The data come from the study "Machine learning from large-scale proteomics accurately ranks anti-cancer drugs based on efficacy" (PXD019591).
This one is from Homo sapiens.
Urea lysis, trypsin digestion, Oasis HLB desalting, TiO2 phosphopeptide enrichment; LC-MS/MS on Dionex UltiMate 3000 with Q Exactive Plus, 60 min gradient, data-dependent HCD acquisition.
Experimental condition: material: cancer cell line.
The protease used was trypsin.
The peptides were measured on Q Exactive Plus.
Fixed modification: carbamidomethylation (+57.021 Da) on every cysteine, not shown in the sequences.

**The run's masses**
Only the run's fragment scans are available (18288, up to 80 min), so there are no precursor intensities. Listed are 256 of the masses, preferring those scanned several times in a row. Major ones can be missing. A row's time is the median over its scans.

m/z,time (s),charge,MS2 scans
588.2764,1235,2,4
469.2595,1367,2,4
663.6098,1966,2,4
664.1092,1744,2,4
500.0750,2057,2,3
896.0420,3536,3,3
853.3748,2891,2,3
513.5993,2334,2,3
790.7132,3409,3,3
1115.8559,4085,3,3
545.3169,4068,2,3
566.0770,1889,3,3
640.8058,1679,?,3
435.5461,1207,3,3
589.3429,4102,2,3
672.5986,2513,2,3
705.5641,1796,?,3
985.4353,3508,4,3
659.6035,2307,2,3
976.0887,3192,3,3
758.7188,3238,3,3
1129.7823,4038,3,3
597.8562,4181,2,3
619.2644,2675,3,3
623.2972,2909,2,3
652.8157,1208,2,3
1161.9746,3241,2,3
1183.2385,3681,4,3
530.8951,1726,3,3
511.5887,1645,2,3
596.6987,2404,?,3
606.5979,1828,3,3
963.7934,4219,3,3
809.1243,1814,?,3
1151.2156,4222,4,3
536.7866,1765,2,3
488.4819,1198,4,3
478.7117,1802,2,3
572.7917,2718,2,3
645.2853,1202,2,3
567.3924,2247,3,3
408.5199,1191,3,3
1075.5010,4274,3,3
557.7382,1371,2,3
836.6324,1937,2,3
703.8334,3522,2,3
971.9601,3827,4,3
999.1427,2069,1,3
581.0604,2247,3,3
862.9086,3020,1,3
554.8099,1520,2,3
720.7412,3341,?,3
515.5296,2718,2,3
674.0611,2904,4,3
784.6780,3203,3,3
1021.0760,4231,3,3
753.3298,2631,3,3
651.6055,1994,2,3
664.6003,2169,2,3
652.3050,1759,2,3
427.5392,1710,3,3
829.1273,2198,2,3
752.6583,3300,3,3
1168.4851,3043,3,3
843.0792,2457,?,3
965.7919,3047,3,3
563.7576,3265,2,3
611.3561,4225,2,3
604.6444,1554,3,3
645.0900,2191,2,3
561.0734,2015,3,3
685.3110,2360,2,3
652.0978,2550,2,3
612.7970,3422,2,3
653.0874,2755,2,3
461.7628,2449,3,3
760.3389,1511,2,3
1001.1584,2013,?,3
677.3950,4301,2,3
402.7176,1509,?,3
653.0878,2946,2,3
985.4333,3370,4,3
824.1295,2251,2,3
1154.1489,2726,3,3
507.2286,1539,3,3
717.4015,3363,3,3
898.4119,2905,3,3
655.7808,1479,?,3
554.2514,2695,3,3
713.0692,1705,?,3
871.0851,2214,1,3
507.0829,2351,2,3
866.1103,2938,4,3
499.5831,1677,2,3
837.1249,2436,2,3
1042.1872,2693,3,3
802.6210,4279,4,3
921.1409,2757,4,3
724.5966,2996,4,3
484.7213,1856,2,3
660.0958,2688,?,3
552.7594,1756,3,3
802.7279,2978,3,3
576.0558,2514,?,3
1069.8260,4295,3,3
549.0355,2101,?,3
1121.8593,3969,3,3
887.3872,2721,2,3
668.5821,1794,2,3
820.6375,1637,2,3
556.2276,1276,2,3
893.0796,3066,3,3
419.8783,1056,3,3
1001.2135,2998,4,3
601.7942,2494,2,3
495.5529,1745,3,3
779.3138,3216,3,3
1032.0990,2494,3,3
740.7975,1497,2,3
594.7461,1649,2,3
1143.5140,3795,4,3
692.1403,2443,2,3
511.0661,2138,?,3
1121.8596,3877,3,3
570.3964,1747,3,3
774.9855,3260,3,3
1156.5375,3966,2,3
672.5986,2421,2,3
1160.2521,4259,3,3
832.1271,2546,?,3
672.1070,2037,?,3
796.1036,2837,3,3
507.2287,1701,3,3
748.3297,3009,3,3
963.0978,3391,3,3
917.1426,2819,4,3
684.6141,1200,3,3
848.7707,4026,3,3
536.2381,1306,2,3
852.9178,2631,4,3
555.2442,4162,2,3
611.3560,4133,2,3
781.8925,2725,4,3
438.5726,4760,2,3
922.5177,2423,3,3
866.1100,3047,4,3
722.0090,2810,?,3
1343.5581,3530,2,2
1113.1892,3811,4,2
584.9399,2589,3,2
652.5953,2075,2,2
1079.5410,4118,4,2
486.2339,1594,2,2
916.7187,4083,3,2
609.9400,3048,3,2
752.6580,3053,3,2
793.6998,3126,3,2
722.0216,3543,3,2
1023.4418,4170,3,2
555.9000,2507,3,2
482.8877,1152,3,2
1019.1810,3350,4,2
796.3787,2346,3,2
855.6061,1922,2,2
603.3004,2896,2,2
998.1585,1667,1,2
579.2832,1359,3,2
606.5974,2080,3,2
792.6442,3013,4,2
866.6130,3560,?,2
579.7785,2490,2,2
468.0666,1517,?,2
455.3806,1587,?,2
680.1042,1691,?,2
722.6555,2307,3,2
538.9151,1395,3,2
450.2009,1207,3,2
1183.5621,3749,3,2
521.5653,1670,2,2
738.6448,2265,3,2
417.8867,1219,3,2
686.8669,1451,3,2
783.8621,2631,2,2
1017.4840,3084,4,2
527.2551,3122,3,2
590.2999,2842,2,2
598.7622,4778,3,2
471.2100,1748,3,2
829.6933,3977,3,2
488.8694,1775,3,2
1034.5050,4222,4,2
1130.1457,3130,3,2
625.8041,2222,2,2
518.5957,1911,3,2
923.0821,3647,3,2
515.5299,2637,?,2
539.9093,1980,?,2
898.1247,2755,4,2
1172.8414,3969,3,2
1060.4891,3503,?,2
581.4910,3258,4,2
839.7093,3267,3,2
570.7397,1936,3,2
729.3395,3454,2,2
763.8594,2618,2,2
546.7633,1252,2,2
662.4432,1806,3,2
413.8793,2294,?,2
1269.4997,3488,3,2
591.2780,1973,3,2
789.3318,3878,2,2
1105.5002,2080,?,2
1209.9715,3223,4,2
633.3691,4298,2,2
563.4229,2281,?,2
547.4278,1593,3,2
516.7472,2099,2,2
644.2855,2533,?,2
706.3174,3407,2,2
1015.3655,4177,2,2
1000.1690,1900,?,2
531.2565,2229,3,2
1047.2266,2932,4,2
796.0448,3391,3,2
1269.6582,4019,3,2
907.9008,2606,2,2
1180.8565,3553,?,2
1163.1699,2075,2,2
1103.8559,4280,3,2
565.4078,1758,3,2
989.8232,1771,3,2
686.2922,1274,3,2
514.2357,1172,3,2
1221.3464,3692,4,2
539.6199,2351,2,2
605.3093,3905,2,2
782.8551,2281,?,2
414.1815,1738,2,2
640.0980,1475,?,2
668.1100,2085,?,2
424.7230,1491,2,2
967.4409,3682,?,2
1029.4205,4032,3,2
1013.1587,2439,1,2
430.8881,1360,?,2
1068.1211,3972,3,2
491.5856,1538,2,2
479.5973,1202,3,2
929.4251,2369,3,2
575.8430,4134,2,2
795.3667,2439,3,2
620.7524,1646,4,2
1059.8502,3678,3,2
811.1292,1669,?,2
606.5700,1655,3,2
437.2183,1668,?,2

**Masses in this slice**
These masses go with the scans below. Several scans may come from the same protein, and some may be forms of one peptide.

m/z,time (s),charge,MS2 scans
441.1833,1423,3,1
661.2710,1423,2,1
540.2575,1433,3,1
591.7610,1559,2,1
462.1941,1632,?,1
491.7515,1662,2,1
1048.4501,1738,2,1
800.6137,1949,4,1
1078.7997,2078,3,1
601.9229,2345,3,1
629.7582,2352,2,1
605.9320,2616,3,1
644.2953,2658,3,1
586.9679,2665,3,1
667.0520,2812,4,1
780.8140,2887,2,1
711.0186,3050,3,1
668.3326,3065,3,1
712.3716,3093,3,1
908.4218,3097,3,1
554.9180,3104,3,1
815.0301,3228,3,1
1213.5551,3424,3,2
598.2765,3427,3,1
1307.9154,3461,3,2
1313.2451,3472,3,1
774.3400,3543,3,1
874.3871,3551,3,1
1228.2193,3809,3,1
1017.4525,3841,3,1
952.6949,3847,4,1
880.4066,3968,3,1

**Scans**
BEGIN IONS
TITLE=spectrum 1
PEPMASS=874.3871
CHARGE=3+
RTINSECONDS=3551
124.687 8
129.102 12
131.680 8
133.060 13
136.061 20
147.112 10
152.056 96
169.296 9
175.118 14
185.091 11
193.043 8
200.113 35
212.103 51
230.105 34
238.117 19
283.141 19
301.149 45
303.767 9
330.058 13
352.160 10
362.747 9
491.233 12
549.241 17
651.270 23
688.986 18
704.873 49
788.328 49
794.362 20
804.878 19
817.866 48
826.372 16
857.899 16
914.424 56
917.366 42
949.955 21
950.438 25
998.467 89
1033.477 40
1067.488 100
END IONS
Peptide: ASAAASS[Phospho]PAGGGAEALELLEHCGVCR (moderate); else ASAAAS[Phospho]SPAGGGAEALELLEHCGVCR (very low); else AS[Phospho]AAASSPAGGGAEALELLEHCGVCR (very low)
Positional isomers that this scan does not fully resolve.
Annotated peaks, assuming the first:
  175.12 y1
  491.23 y4
  651.27 y5
  788.33 y6
  917.37 y7
  914.42 y17(2+)
  998.47 y19(2+)
  301.15 b4
  212.10 b3-H2O
  283.14 b4-H2O

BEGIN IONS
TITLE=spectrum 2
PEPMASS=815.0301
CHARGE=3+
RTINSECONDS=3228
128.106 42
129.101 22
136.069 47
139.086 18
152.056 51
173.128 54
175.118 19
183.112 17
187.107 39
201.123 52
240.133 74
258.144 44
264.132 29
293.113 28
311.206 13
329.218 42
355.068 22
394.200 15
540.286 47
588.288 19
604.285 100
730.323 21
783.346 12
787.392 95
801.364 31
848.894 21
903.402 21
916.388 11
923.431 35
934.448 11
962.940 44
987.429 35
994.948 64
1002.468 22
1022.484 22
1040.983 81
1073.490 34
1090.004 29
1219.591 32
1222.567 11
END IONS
Peptide: VTGVYELSLCHVADAGS[Phospho]PGM[Oxidation]QR (high)
Annotated peaks:
  175.12 y1
  604.29 y5
  201.12 b2
  258.14 b3
  540.29 y5-CH4SO
  730.32 y7-H3PO4
  801.36 y8-H3PO4
  916.39 y9-H3PO4
  987.43 y10-H3PO4
  848.89 y16-H3PO4(2+)
  994.95 y18-H3PO4(2+)
  183.11 b2-H2O
  240.13 b3-H2O
  173.13 a2

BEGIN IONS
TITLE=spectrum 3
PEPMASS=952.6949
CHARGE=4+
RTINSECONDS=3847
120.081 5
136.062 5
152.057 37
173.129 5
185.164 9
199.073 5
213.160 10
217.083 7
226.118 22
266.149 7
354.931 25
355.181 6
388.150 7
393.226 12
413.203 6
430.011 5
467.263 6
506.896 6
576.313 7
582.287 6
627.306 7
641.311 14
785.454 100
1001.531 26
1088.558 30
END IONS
Peptide: no reliable match

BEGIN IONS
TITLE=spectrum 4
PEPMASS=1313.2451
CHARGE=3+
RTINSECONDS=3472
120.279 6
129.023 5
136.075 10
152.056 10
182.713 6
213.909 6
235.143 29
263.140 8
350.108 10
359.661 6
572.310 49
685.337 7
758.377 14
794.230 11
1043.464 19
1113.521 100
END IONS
Peptide: YVQPPEM[Oxidation]IGPMRPEQFSDEVEPAT[Phospho]PEEGEPATQR (very low); else YVQPPEM[Oxidation]IGPMRPEQFS[Phospho]DEVEPATPEEGEPATQR (very low); else YVQPPEMIGPM[Oxidation]RPEQFS[Phospho]DEVEPATPEEGEPATQR (very low)
Positional isomers that this scan does not fully resolve.
Annotated peaks, assuming the first:
  572.31 y5
  758.38 y7
  1113.52 y10
  263.14 b2
  235.14 a2
  350.11 int(PAT[Phospho])
  136.08 Y immonium

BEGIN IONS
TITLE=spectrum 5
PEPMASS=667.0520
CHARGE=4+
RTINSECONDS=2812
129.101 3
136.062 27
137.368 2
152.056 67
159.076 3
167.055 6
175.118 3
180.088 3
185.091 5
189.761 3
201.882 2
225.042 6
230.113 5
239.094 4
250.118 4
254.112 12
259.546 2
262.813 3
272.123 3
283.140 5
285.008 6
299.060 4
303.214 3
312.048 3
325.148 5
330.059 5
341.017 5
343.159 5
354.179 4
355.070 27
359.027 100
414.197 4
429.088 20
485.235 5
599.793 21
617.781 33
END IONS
Peptide: [Acetyl]-AASAAAASAAAASAASGS[Phospho]PGPGEGSAGGEKR (low); else [Acetyl]-AASAAAASAAAASAAS[Phospho]GSPGPGEGSAGGEKR (very low); else [Acetyl]-AASAAAASAAAAS[Phospho]AASGSPGPGEGSAGGEKR (very low); else [Acetyl]-AASAAAAS[Phospho]AAAASAASGSPGPGEGSAGGEKR (very low)
Positional isomers that this scan does not fully resolve.
Annotated peaks, assuming the first:
  175.12 y1
  303.21 y2
  599.79 y13(2+)
  185.09 b2
  272.12 b3
  343.16 b4
  414.20 b5
  485.24 b6
  254.11 b3-H2O
  325.15 b4-H2O

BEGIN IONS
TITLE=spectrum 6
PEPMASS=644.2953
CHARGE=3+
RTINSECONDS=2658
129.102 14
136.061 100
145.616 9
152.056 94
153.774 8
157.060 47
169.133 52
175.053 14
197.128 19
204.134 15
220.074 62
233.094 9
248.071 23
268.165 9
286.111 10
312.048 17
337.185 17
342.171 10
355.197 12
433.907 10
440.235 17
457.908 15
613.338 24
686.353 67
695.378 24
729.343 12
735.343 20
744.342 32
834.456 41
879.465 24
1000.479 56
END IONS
Peptide: CSPVPGLSSS[Phospho]PSGSPLHGK (low); else CSPVPGLS[Phospho]SSPSGSPLHGK (very low); else CSPVPGLSS[Phospho]SPSGSPLHGK (very low)
Positional isomers that this scan does not fully resolve.
Annotated peaks, assuming the first:
  204.13 y2
  695.38 y7
  879.47 y9
  440.24 y9(2+)
  744.34 y15(2+)
  248.07 b2
  129.10 y1-H2O
  735.34 y15-H2O(2+)
  220.07 a2
  268.17 int(PGL)
  355.20 int(PGLS)

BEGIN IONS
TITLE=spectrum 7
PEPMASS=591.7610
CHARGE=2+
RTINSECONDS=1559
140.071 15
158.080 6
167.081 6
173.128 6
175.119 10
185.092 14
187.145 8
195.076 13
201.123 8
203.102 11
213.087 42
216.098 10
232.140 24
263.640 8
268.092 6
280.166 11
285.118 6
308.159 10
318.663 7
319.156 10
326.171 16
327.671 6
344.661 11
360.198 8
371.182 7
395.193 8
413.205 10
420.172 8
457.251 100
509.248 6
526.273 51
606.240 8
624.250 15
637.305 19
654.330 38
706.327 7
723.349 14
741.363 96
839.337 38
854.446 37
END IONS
Peptide: ETLSQS[Phospho]PQGR (very high)
Annotated peaks:
  175.12 y1
  232.14 y2
  360.20 y3
  457.25 y4
  624.25 y5
  839.34 y7
  420.17 y7(2+)
  526.27 y5-H3PO4
  606.24 y5-H2O
  263.64 y5-H3PO4(2+)
  654.33 y6-H3PO4
  327.67 y6-H3PO4(2+)
  741.36 y7-H3PO4
  371.18 y7-H3PO4(2+)
  854.45 y8-H3PO4
  213.09 b2-H2O
  326.17 b3-H2O
  413.21 b4-H2O
  203.10 a2
  173.13 int(LS-CO)
  201.12 int(LS)
  216.10 int(SQ)

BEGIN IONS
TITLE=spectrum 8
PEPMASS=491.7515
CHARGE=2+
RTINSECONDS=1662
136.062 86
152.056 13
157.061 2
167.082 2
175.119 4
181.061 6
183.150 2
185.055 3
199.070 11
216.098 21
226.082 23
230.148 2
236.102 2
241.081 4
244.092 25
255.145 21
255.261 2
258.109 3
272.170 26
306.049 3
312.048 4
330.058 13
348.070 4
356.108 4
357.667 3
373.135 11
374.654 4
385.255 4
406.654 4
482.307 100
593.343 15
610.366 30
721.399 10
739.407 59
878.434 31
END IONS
Peptide: NEEQPLPR (very high)
Annotated peaks:
  175.12 y1
  272.17 y2
  385.26 y3
  482.31 y4
  610.37 y5
  739.41 y6
  244.09 b2
  373.14 b3
  255.15 y2-NH3
  593.34 y5-NH3
  721.40 y6-H2O
  226.08 b2-H2O
  356.11 b3-NH3
  216.10 a2
  258.11 int(EQ)

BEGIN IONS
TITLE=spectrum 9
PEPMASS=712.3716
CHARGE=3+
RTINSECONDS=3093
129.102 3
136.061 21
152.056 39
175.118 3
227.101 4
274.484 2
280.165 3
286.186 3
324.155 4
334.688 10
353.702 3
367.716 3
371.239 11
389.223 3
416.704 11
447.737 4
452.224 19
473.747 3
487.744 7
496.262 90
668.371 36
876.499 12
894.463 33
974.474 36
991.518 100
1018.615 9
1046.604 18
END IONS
Peptide: VRPGS[Phospho]ALAAAVAPPEPAEPVR (high)
Annotated peaks:
  175.12 y1
  371.24 y3
  668.37 y6
  334.69 y6(2+)
  894.46 y8
  447.74 y8(2+)
  991.52 y9
  496.26 y9(2+)
  416.70 b8(2+)
  452.22 b9(2+)
  974.47 b10
  487.74 b10(2+)
  367.72 b8-H3PO4(2+)
  876.50 b10-H3PO4
  1046.60 b12-H3PO4
  227.10 int(PE)
  324.16 int(PPE)

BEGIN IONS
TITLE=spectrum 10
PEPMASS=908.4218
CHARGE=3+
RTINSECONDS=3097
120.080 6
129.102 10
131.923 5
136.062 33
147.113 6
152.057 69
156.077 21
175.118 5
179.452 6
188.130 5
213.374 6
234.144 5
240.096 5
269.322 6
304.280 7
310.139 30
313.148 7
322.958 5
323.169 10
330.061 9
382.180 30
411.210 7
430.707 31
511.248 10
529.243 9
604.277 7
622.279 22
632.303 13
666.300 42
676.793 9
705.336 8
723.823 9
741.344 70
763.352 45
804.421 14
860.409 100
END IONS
Peptide: ATLGPTPTT[Phospho]PPQPPDPSQPPPGPMQH (very low); else ATLGPT[Phospho]PTTPPQPPDPSQPPPGPMQH (very low); else ATLGPTPT[Phospho]TPPQPPDPSQPPPGPMQH (very low); else AT[Phospho]LGPTPTTPPQPPDPSQPPPGPMQH (very low)
Positional isomers that this scan does not fully resolve.
Annotated peaks, assuming the first:
  156.08 y1
  666.30 y6
  763.35 y7
  382.18 y7(2+)
  860.41 y8
  430.71 y8(2+)
  741.34 y14(2+)
  529.24 y10-H2O(2+)
  310.14 int(PPD)
  313.15 int(PSQ)
  323.17 int(PPQ)
  622.28 int(PPDPSQ)
  632.30 int(PPQPPD)

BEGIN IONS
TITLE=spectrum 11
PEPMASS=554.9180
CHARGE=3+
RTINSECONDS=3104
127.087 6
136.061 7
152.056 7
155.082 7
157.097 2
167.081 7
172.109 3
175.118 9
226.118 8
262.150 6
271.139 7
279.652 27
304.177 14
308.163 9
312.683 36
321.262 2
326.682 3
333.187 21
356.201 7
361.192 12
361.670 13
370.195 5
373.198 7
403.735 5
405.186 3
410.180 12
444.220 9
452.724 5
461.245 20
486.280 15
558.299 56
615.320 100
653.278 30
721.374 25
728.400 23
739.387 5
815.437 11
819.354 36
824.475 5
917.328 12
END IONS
Peptide: RFS[Phospho]LS[Phospho]PSLGPQASR (very high)
Annotated peaks:
  175.12 y1
  262.15 y2
  333.19 y3
  461.25 y4
  558.30 y5
  279.65 y5(2+)
  615.32 y6
  308.16 y6(2+)
  728.40 y7
  815.44 y8
  304.18 b2
  444.22 y4-NH3
  271.14 y5-NH3(2+)
  373.20 b3-H3PO4
  486.28 b4-H3PO4
  653.28 b5-H3PO4
  917.33 b7-H2O
  127.09 int(GP-CO)
  155.08 int(GP)
  226.12 int(PQ)

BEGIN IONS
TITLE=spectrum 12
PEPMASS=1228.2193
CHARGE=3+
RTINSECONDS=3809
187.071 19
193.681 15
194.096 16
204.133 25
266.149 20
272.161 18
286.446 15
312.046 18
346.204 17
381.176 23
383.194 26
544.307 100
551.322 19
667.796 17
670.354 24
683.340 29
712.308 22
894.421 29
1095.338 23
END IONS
Peptide: EGITGPPADSSKPIGPDDAIDALSSDFTCGS[Phospho]PTAAGK (low)
Annotated peaks:
  204.13 y2
  346.20 y4
  544.31 y6
  187.07 b2
  670.35 y8-H3PO4
  383.19 b4-H2O
  894.42 b19-H2O(2+)
  272.16 a3
  266.15 int(PPA)
  381.18 int(PPAD)

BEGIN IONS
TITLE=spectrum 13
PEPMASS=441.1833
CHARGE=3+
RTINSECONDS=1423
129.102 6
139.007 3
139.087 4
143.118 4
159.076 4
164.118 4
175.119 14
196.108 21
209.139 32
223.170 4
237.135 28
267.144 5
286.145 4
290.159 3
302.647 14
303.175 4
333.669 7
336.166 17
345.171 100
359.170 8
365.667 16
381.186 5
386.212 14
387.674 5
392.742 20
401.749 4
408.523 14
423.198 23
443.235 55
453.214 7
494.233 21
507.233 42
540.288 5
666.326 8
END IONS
Peptide: HVADAGS[Phospho]PGM[Oxidation]QR (very high)
Annotated peaks:
  175.12 y1
  303.18 y2
  507.23 y4
  302.65 y5(2+)
  237.14 b2
  423.20 b4
  494.23 b5
  386.21 y3-CH4SO
  443.24 y4-CH4SO
  540.29 y5-CH4SO
  365.67 y7-H3PO4(2+)
  290.16 b3-H2O
  359.17 b8-H3PO4(2+)
  387.67 b9-H3PO4(2+)
  209.14 a2
  408.52 p-H3PO4(3+)

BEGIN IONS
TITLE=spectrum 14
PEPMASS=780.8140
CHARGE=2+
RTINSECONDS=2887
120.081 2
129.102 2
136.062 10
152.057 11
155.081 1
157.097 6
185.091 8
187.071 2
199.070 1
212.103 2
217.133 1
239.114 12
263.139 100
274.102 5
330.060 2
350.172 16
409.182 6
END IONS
Peptide: THS[Phospho]TSSSLGSGESPF (very low); else THSTSSS[Phospho]LGSGESPF (very low); else THST[Phospho]SSSLGSGESPF (very low); else THSTSS[Phospho]SLGSGESPF (very low)
Positional isomers that this scan does not fully resolve.
Annotated peaks, assuming the first:
  263.14 y2
  350.17 y3
  239.11 b2
  409.18 b4-H3PO4
  157.10 int(SP-CO)
  185.09 int(SP)
  187.07 int(GE)
  274.10 int(SGE)
  120.08 F immonium

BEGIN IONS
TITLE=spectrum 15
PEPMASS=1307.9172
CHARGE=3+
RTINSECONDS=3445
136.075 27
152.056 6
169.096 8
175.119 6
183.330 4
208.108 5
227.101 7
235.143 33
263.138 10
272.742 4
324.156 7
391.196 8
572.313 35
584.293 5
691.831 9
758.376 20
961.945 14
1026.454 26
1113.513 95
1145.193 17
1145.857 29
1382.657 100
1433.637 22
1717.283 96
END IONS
Peptide: YVQPPEMIGPMRPEQFS[Phospho]DEVEPATPEEGEPATQR (low)
Annotated peaks:
  175.12 y1
  572.31 y5
  758.38 y7
  1113.51 y10
  1382.66 y13
  691.83 y13(2+)
  263.14 b2
  391.20 b3
  1433.64 y26-H3PO4(2+)
  1717.28 y31-H3PO4(2+)
  235.14 a2
  169.10 int(PA)
  227.10 int(PE)
  324.16 int(PPE)
  136.08 Y immonium

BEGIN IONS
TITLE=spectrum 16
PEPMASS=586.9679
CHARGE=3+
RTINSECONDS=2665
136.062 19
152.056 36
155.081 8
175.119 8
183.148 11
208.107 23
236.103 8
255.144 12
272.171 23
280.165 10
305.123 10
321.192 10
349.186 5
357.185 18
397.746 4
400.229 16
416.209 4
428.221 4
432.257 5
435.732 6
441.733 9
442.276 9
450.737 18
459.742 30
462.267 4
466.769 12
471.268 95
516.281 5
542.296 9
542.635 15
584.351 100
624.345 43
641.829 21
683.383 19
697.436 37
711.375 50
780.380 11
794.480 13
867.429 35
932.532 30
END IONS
Peptide: RAELPGSSS[Phospho]PLLAQPR (high); else RAELPGSS[Phospho]SPLLAQPR (very low)
Positional isomers that this scan does not fully resolve.
Annotated peaks, assuming the first:
  175.12 y1
  272.17 y2
  400.23 y3
  471.27 y4
  584.35 y5
  697.44 y6
  794.48 y7
  397.75 y7(2+)
  357.19 b3
  624.35 b6
  711.38 b7
  255.14 y2-NH3
  432.26 y8-H3PO4(2+)
  867.43 b9-H3PO4
  683.38 a7
  155.08 int(PG)

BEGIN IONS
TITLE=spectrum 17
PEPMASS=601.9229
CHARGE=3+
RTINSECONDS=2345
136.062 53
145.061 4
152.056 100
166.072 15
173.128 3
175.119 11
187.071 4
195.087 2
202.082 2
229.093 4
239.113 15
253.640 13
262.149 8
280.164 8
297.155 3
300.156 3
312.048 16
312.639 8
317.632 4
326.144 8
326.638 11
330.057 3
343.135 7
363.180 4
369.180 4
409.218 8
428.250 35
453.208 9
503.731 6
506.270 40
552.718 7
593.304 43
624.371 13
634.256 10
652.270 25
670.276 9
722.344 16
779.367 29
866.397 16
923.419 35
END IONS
Peptide: THSTSS[Phospho]SLGSGESPFSR (very low); else THSTS[Phospho]SSLGSGESPFSR (very low); else THSTSSS[Phospho]LGSGESPFSR (very low); else THST[Phospho]SSSLGSGESPFSR (very low)
Positional isomers that this scan does not fully resolve.
Annotated peaks, assuming the first:
  175.12 y1
  262.15 y2
  409.22 y3
  506.27 y4
  253.64 y4(2+)
  593.30 y5
  297.16 y5(2+)
  722.34 y6
  779.37 y7
  866.40 y8
  923.42 y9
  239.11 b2
  326.14 b3
  453.21 y9-H2O(2+)
  670.28 b7-H3PO4
  145.06 int(GS)
  187.07 int(GE)
  202.08 int(GSG)

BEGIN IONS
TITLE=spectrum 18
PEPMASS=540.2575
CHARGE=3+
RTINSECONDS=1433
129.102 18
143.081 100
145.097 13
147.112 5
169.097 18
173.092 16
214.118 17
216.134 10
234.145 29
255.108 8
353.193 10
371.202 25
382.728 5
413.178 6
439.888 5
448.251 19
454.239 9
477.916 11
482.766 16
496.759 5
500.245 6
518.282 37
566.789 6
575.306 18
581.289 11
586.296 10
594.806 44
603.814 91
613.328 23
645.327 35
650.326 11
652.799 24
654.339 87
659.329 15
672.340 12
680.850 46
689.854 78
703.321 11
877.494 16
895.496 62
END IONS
Peptide: AAATGNAS[Phospho]PGKLEHSK (very high)
Annotated peaks:
  147.11 y1
  234.15 y2
  371.20 y3
  500.25 y4
  613.33 y5
  895.50 y8
  448.25 y8(2+)
  652.80 y12(2+)
  703.32 y13(2+)
  143.08 b2
  214.12 b3
  129.10 y1-H2O
  216.13 y2-H2O
  353.19 y3-H2O
  877.49 y8-H2O
  482.77 y9-H3PO4(2+)
  518.28 y10-H3PO4(2+)
  575.31 y11-H3PO4(2+)
  603.81 y12-H3PO4(2+)
  654.34 y13-H3PO4(2+)
  689.85 y14-H3PO4(2+)
  145.10 int(AT-CO)
  173.09 int(AT)

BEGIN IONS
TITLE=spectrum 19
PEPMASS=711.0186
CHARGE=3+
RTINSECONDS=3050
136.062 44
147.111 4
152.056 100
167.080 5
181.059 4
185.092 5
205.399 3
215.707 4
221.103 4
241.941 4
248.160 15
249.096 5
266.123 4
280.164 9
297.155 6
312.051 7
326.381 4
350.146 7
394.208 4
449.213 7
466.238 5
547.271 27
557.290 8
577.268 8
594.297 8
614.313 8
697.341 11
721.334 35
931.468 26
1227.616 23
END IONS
Peptide: QHTVQLVGGLS[Phospho]PLSSPSDTK (very high)
Annotated peaks:
  147.11 y1
  248.16 y2
  547.27 y5
  721.33 y7
  931.47 y9
  266.12 b2
  466.24 b4
  594.30 b5
  557.29 y11-H3PO4(2+)
  1227.62 y13-H3PO4
  614.31 y13-H3PO4(2+)
  249.10 b2-NH3
  350.15 b3-NH3
  449.21 b4-NH3
  577.27 b5-NH3
  697.34 b13-NH3(2+)
  167.08 int(SP-H2O)
  185.09 int(SP)

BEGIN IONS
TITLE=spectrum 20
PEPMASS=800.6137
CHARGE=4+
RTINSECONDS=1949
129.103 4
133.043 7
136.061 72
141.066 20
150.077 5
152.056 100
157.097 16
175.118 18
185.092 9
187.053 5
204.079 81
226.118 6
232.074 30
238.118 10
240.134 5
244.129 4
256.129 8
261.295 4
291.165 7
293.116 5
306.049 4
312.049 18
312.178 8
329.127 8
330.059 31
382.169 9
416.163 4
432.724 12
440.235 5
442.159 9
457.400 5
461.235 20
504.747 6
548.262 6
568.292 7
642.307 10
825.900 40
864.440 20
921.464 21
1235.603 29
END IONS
Peptide: CAPSAGS[Phospho]PAAAVGRESPGAAATSSSGPQAQQHR (low); else CAPSAGSPAAAVGRES[Phospho]PGAAATSSSGPQAQQHR (very low)
Positional isomers that this scan does not fully resolve.
Annotated peaks, assuming the first:
  175.12 y1
  312.18 y2
  440.24 y3
  568.29 y4
  864.44 y7
  432.72 y7(2+)
  921.46 y8
  461.24 y8(2+)
  504.75 y9(2+)
  548.26 y10(2+)
  642.31 y12(2+)
  825.90 y17(2+)
  232.07 b2
  329.13 b3
  416.16 b4
  1235.60 b14-H3PO4
  133.04 a1
  204.08 a2
  129.10 int(VG-CO)
  157.10 int(VG)
  185.09 int(PS)
  226.12 int(PQ)
  238.12 int(APS-H2O)
  240.13 int(PAA)
  244.13 int(AAT)
  256.13 int(APS)

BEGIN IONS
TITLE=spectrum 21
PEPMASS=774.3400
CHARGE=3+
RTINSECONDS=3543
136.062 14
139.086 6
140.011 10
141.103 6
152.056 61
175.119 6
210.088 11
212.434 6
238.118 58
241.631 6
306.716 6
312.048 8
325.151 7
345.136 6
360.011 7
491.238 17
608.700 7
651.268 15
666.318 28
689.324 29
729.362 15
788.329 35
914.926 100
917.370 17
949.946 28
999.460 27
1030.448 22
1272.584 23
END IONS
Peptide: ASS[Phospho]PAGGGAEALELLEHCGVCR (moderate); else AS[Phospho]SPAGGGAEALELLEHCGVCR (very low)
Positional isomers that this scan does not fully resolve.
Annotated peaks, assuming the first:
  175.12 y1
  491.24 y4
  651.27 y5
  788.33 y6
  917.37 y7
  1030.45 y8
  1272.58 y10
  949.95 y18(2+)
  325.15 b4-H3PO4

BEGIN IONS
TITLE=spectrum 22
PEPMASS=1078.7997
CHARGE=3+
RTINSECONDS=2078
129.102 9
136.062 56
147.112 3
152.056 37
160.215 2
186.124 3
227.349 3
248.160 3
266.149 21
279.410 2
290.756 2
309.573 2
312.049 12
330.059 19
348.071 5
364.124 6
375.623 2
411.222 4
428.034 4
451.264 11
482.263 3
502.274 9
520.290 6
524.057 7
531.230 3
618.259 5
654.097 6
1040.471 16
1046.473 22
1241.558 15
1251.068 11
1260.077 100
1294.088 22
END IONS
Peptide: S[Phospho]PVGKS[Phospho]PPSTGSTYGSSQKEESAASGGAAYTK (moderate)
Annotated peaks:
  147.11 y1
  248.16 y2
  411.22 y3
  482.26 y4
  1241.56 y13
  1040.47 y21(2+)
  1260.08 y26(2+)
  364.12 b3
  129.10 y1-H2O
  1251.07 y26-H2O(2+)
  266.15 b3-H3PO4
  451.26 b5-H3PO4
  531.23 b5-H2O
  618.26 b6-H3PO4
  186.12 int(GK)

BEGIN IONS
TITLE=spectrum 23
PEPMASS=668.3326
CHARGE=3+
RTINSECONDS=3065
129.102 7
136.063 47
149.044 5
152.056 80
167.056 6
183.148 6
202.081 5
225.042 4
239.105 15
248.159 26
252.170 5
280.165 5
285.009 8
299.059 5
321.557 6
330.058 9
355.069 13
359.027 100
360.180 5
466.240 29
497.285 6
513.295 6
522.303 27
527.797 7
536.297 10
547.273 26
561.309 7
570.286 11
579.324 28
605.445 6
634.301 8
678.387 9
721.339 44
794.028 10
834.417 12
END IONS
Against scan 19, this peptide measures about 128.06 Da lighter. Shared peaks include that scan's y2, y5 and y7. Moved by the same mass: that scan's b5 to 466.24 (b4 here).
Peptide: HTVQLVGGLS[Phospho]PLSSPSDTK (high)
Annotated peaks:
  248.16 y2
  547.27 y5
  634.30 y6
  721.34 y7
  834.42 y8
  466.24 b4
  579.32 b5
  678.39 b6
  129.10 y1-H2O
  561.31 b5-H2O
  536.30 b11-H3PO4(2+)

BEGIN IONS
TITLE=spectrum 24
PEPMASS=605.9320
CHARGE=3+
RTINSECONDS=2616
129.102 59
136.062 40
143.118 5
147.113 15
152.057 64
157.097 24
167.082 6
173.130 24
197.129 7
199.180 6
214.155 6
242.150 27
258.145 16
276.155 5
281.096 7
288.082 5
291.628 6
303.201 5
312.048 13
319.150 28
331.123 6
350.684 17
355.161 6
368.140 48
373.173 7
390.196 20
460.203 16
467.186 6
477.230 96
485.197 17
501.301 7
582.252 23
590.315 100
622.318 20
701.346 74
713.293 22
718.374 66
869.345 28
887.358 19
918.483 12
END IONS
Peptide: DGDKS[Phospho]PMSSLQISNEK (high)
Annotated peaks:
  147.11 y1
  276.16 y2
  390.20 y3
  477.23 y4
  590.32 y5
  718.37 y6
  918.48 y8
  288.08 b3
  129.10 y1-H2O
  258.15 y2-H2O
  373.17 y3-NH3
  460.20 y4-NH3
  701.35 y6-NH3
  350.68 y6-H2O(2+)
  485.20 b5-H3PO4
  582.25 b6-H3PO4
  291.63 b6-H3PO4(2+)
  713.29 b7-H3PO4
  887.36 b9-H3PO4
  214.16 int(LQ-CO)
  242.15 int(LQ)
  331.12 int(SNE)

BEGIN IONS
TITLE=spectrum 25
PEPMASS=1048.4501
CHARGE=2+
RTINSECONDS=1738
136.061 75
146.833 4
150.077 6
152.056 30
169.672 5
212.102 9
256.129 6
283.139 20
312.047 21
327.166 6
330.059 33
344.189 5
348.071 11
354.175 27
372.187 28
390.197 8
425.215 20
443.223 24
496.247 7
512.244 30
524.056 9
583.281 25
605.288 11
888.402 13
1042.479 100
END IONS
Peptide: AASAAAASAASGS[Phospho]PGPGEGSAGGEK (low); else AASAAAASAAS[Phospho]GSPGPGEGSAGGEK (very low); else AASAAAAS[Phospho]AASGSPGPGEGSAGGEK (very low)
Positional isomers that this scan does not fully resolve.
Annotated peaks, assuming the first:
  390.20 y4
  605.29 y7
  888.40 y10
  1042.48 y12
  372.19 b5
  443.22 b6
  212.10 b3-H2O
  283.14 b4-H2O
  354.18 b5-H2O
  425.22 b6-H2O
  496.25 b7-H2O
  583.28 b8-H2O
  344.19 a5

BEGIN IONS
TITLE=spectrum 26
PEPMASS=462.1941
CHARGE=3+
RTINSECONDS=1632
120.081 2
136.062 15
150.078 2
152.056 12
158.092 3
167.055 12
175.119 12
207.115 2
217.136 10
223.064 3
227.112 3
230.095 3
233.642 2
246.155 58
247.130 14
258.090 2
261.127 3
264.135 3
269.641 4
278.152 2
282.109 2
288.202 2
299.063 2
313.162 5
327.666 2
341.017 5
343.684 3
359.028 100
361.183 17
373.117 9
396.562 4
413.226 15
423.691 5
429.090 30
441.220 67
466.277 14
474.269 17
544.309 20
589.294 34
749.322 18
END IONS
Peptide: SRS[Phospho]QPCDLDAR (moderate); else S[Phospho]RSQPCDLDAR (very low)
Positional isomers that this scan does not fully resolve.
Annotated peaks, assuming the first:
  175.12 y1
  246.16 y2
  361.18 y3
  474.27 y4
  589.29 y5
  749.32 y6
  423.69 y7(2+)
  158.09 y1-NH3
  227.11 b2-NH3
  313.16 b3-H3PO4
  441.22 b4-H3PO4
  269.64 b5-H3PO4(2+)
  230.10 int(PC-CO)
  258.09 int(PC)
  373.12 int(PCD)

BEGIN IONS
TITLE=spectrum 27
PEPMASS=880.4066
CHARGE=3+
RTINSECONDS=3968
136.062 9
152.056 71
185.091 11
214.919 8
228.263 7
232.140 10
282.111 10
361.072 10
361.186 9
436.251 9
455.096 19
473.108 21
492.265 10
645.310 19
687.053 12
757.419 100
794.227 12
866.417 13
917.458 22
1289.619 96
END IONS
Peptide: DPSMS[Phospho]PLGVATLTPSSTCPSLVEGR (moderate); else DPS[Phospho]MSPLGVATLTPSSTCPSLVEGR (very low)
Positional isomers that this scan does not fully resolve.
Annotated peaks, assuming the first:
  232.14 y2
  361.19 y3
  757.42 y7
  917.46 y8
  1289.62 y12
  645.31 y12(2+)
  282.11 b3-H2O
  866.42 b9-H3PO4
  185.09 a2

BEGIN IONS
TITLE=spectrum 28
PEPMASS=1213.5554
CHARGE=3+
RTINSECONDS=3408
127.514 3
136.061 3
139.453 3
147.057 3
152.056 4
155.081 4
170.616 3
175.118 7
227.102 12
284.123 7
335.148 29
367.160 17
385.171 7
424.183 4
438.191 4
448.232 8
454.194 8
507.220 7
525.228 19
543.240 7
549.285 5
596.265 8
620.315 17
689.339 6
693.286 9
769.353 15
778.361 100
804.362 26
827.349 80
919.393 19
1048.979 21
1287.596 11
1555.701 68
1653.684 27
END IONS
Peptide: LASPSGSTSSGLEVVAPEGTSAPGGGPGTLDDS[Phospho]ATICR (high)
Annotated peaks:
  175.12 y1
  335.15 y2
  448.23 y3
  549.29 y4
  620.32 y5
  693.29 y12(2+)
  1653.68 y16
  827.35 y16(2+)
  689.34 y6-H3PO4
  804.36 y7-H3PO4
  919.39 y8-H3PO4
  1287.60 y12-H3PO4
  1555.70 y16-H3PO4
  778.36 y16-H3PO4(2+)
  155.08 int(PG)
  227.10 int(PE)
  284.12 int(PEG)
  385.17 int(PEGT)
  543.24 int(PEGTSA)

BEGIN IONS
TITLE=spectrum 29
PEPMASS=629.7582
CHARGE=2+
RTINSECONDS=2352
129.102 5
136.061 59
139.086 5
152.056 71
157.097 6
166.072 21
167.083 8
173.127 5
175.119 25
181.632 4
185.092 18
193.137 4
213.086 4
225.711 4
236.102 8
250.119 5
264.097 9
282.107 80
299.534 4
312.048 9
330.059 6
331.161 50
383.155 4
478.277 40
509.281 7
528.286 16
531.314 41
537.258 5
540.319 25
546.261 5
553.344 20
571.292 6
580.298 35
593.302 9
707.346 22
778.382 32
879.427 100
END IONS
Peptide: S[Phospho]PDTANDGFVR (very high)
Annotated peaks:
  175.12 y1
  478.28 y4
  593.30 y5
  707.35 y6
  778.38 y7
  879.43 y8
  546.26 y10(2+)
  537.26 y10-H2O(2+)
  167.08 b2-H3PO4
  282.11 b3-H3PO4
  383.16 b4-H3PO4
  185.09 int(PD-CO)
  213.09 int(PD)

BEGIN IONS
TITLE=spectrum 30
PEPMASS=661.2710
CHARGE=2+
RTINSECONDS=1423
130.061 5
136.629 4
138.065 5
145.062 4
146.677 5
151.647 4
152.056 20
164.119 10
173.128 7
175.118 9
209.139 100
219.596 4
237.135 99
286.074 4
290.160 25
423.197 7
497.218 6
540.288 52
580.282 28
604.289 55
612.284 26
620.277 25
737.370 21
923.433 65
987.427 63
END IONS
Same neutral mass as scan 13, at another charge and at about the same time. Shared peaks include that scan's b2, b4 and y1.
Peptide: HVADAGS[Phospho]PGM[Oxidation]QR (high)
Annotated peaks:
  175.12 y1
  604.29 y5
  237.14 b2
  423.20 b4
  540.29 y5-CH4SO
  987.43 y10-H3PO4
  290.16 b3-H2O
  620.28 b7-H3PO4
  209.14 a2
  612.28 p-H3PO4(2+)

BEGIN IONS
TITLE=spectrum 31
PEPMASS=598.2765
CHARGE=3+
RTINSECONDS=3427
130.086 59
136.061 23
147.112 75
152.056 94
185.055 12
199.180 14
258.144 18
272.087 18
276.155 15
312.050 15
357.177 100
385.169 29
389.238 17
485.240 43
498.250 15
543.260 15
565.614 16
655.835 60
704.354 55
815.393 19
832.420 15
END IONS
Peptide: S[Phospho]DSLILDHQWELEK (high); else SDS[Phospho]LILDHQWELEK (very low)
Positional isomers that this scan does not fully resolve.
Annotated peaks, assuming the first:
  147.11 y1
  276.16 y2
  389.24 y3
  704.35 y5
  832.42 y6
  485.24 y7(2+)
  655.84 y10(2+)
  130.09 y1-NH3
  258.14 y2-H2O
  815.39 y6-NH3
  185.06 b2-H3PO4
  272.09 b3-H3PO4
  385.17 b4-H3PO4
  498.25 b5-H3PO4
  565.61 p-H3PO4(3+)

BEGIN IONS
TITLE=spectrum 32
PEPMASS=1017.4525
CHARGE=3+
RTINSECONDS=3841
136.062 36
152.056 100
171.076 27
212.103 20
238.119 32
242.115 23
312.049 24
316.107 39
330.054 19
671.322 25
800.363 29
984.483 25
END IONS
Peptide: STAPSAAASASASAAASS[Phospho]PAGGGAEALELLEHC (very low); else S[Phospho]TAPSAAASASASAAASSPAGGGAEALELLEHC (very low); else ST[Phospho]APSAAASASASAAASSPAGGGAEALELLEHC (very low)
Positional isomers that this scan does not fully resolve.
Annotated peaks, assuming the first:
  316.11 y2
  671.32 y5
  800.36 y6
  984.48 y8
  171.08 b2-H2O
  242.12 b3-H2O

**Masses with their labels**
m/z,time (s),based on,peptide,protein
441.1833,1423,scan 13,HVADAGS[Phospho]PGM[Oxidation]QR,KIF1A
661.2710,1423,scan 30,HVADAGS[Phospho]PGM[Oxidation]QR,KIF1A
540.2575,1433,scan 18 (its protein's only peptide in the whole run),AAATGNAS[Phospho]PGKLEHSK,KDM1B (rests on one peptide)
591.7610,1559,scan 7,ETLSQS[Phospho]PQGR,PCBP1
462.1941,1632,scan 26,SRS[Phospho]QPCDLDAR (site uncertain),FAM53C
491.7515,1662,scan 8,NEEQPLPR,RALGAPA1
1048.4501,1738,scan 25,AASAAAASAASGS[Phospho]PGPGEGSAGGEK (site uncertain),TRIM28
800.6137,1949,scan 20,CAPSAGS[Phospho]PAAAVGRESPGAAATSSSGPQAQQHR (site uncertain),MEPCE
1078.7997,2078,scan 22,S[Phospho]PVGKS[Phospho]PPSTGSTYGSSQKEESAASGGAAYTK (uncertain),"THRAP3, if the peptide is right"
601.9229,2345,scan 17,THSTSS[Phospho]SLGSGESPFSR (site uncertain),NDRG3
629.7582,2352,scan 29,S[Phospho]PDTANDGFVR,HNRNPH1 (or a close relative)
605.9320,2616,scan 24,DGDKS[Phospho]PMSSLQISNEK,DAXX
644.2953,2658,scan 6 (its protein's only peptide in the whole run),CSPVPGLSSS[Phospho]PSGSPLHGK (site uncertain),BCAS3 (rests on one peptide)
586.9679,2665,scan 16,RAELPGSSS[Phospho]PLLAQPR (site uncertain),ARHGAP39
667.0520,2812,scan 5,[Acetyl]-AASAAAASAAAASAASGS[Phospho]PGPGEGSAGGEKR (site uncertain),TRIM28
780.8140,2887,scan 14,THS[Phospho]TSSSLGSGESPF (only a guess),"NDRG3, if the peptide is right"
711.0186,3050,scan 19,QHTVQLVGGLS[Phospho]PLSSPSDTK,ACIN1
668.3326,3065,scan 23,HTVQLVGGLS[Phospho]PLSSPSDTK,ACIN1
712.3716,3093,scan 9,VRPGS[Phospho]ALAAAVAPPEPAEPVR,GPRIN1
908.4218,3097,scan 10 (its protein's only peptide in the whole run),ATLGPTPTT[Phospho]PPQPPDPSQPPPGPMQH (only a guess),"PPP1R11, if the peptide is right (rests on one peptide)"
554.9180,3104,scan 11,RFS[Phospho]LS[Phospho]PSLGPQASR,FAM53C
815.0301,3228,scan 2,VTGVYELSLCHVADAGS[Phospho]PGM[Oxidation]QR,KIF1A
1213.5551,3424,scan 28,LASPSGSTSSGLEVVAPEGTSAPGGGPGTLDDS[Phospho]ATICR,TRIM28
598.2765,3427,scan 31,S[Phospho]DSLILDHQWELEK (site uncertain),KIF1A
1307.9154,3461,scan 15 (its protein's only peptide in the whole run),YVQPPEMIGPMRPEQFS[Phospho]DEVEPATPEEGEPATQR (uncertain),"GAGE12G (or a close relative), if the peptide is right (rests on one peptide)"
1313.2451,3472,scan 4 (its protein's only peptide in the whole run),YVQPPEM[Oxidation]IGPMRPEQFSDEVEPAT[Phospho]PEEGEPATQR (only a guess),"GAGE12G (or a close relative), if the peptide is right (rests on one peptide)"
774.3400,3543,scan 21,ASS[Phospho]PAGGGAEALELLEHCGVCR (site uncertain),TRIM28
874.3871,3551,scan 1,ASAAASS[Phospho]PAGGGAEALELLEHCGVCR (site uncertain),TRIM28
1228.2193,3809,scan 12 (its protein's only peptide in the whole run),EGITGPPADSSKPIGPDDAIDALSSDFTCGS[Phospho]PTAAGK (only a guess),"CAST, if the peptide is right (rests on one peptide)"
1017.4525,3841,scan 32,STAPSAAASASASAAASS[Phospho]PAGGGAEALELLEHC (only a guess),"TRIM28, if the peptide is right"
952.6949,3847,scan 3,unassigned,-
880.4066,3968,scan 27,DPSMS[Phospho]PLGVATLTPSSTCPSLVEGR (site uncertain),KIF1A

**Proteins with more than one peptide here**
- Scans 1, 5, 21, 25 and 28: 5 peptides of Transcription intermediary factor 1-beta (TRIM28, Q13263). These scans cover residues 2-32, 44-69 and 592-629 of its 835 residues. Scan 32 may belong here too.
- Scans 2, 13, 27, 30 and 31: 4 peptides of Kinesin-like protein KIF1A (KIF1A, Q12756). These scans cover residues 1321-1342, 1368-1381 and 1491-1515 of its 1690 residues.
- Scans 11 and 26: 2 peptides of Protein FAM53C (FAM53C, Q9NYF3). These scans cover residues 230-243 and 271-281 of its 392 residues.
- Scans 19 and 23: 2 peptides of Apoptotic chromatin condensation inducer in the nucleus (ACIN1, Q9UKV3). These scans cover residues 468-487 of its 1341 residues.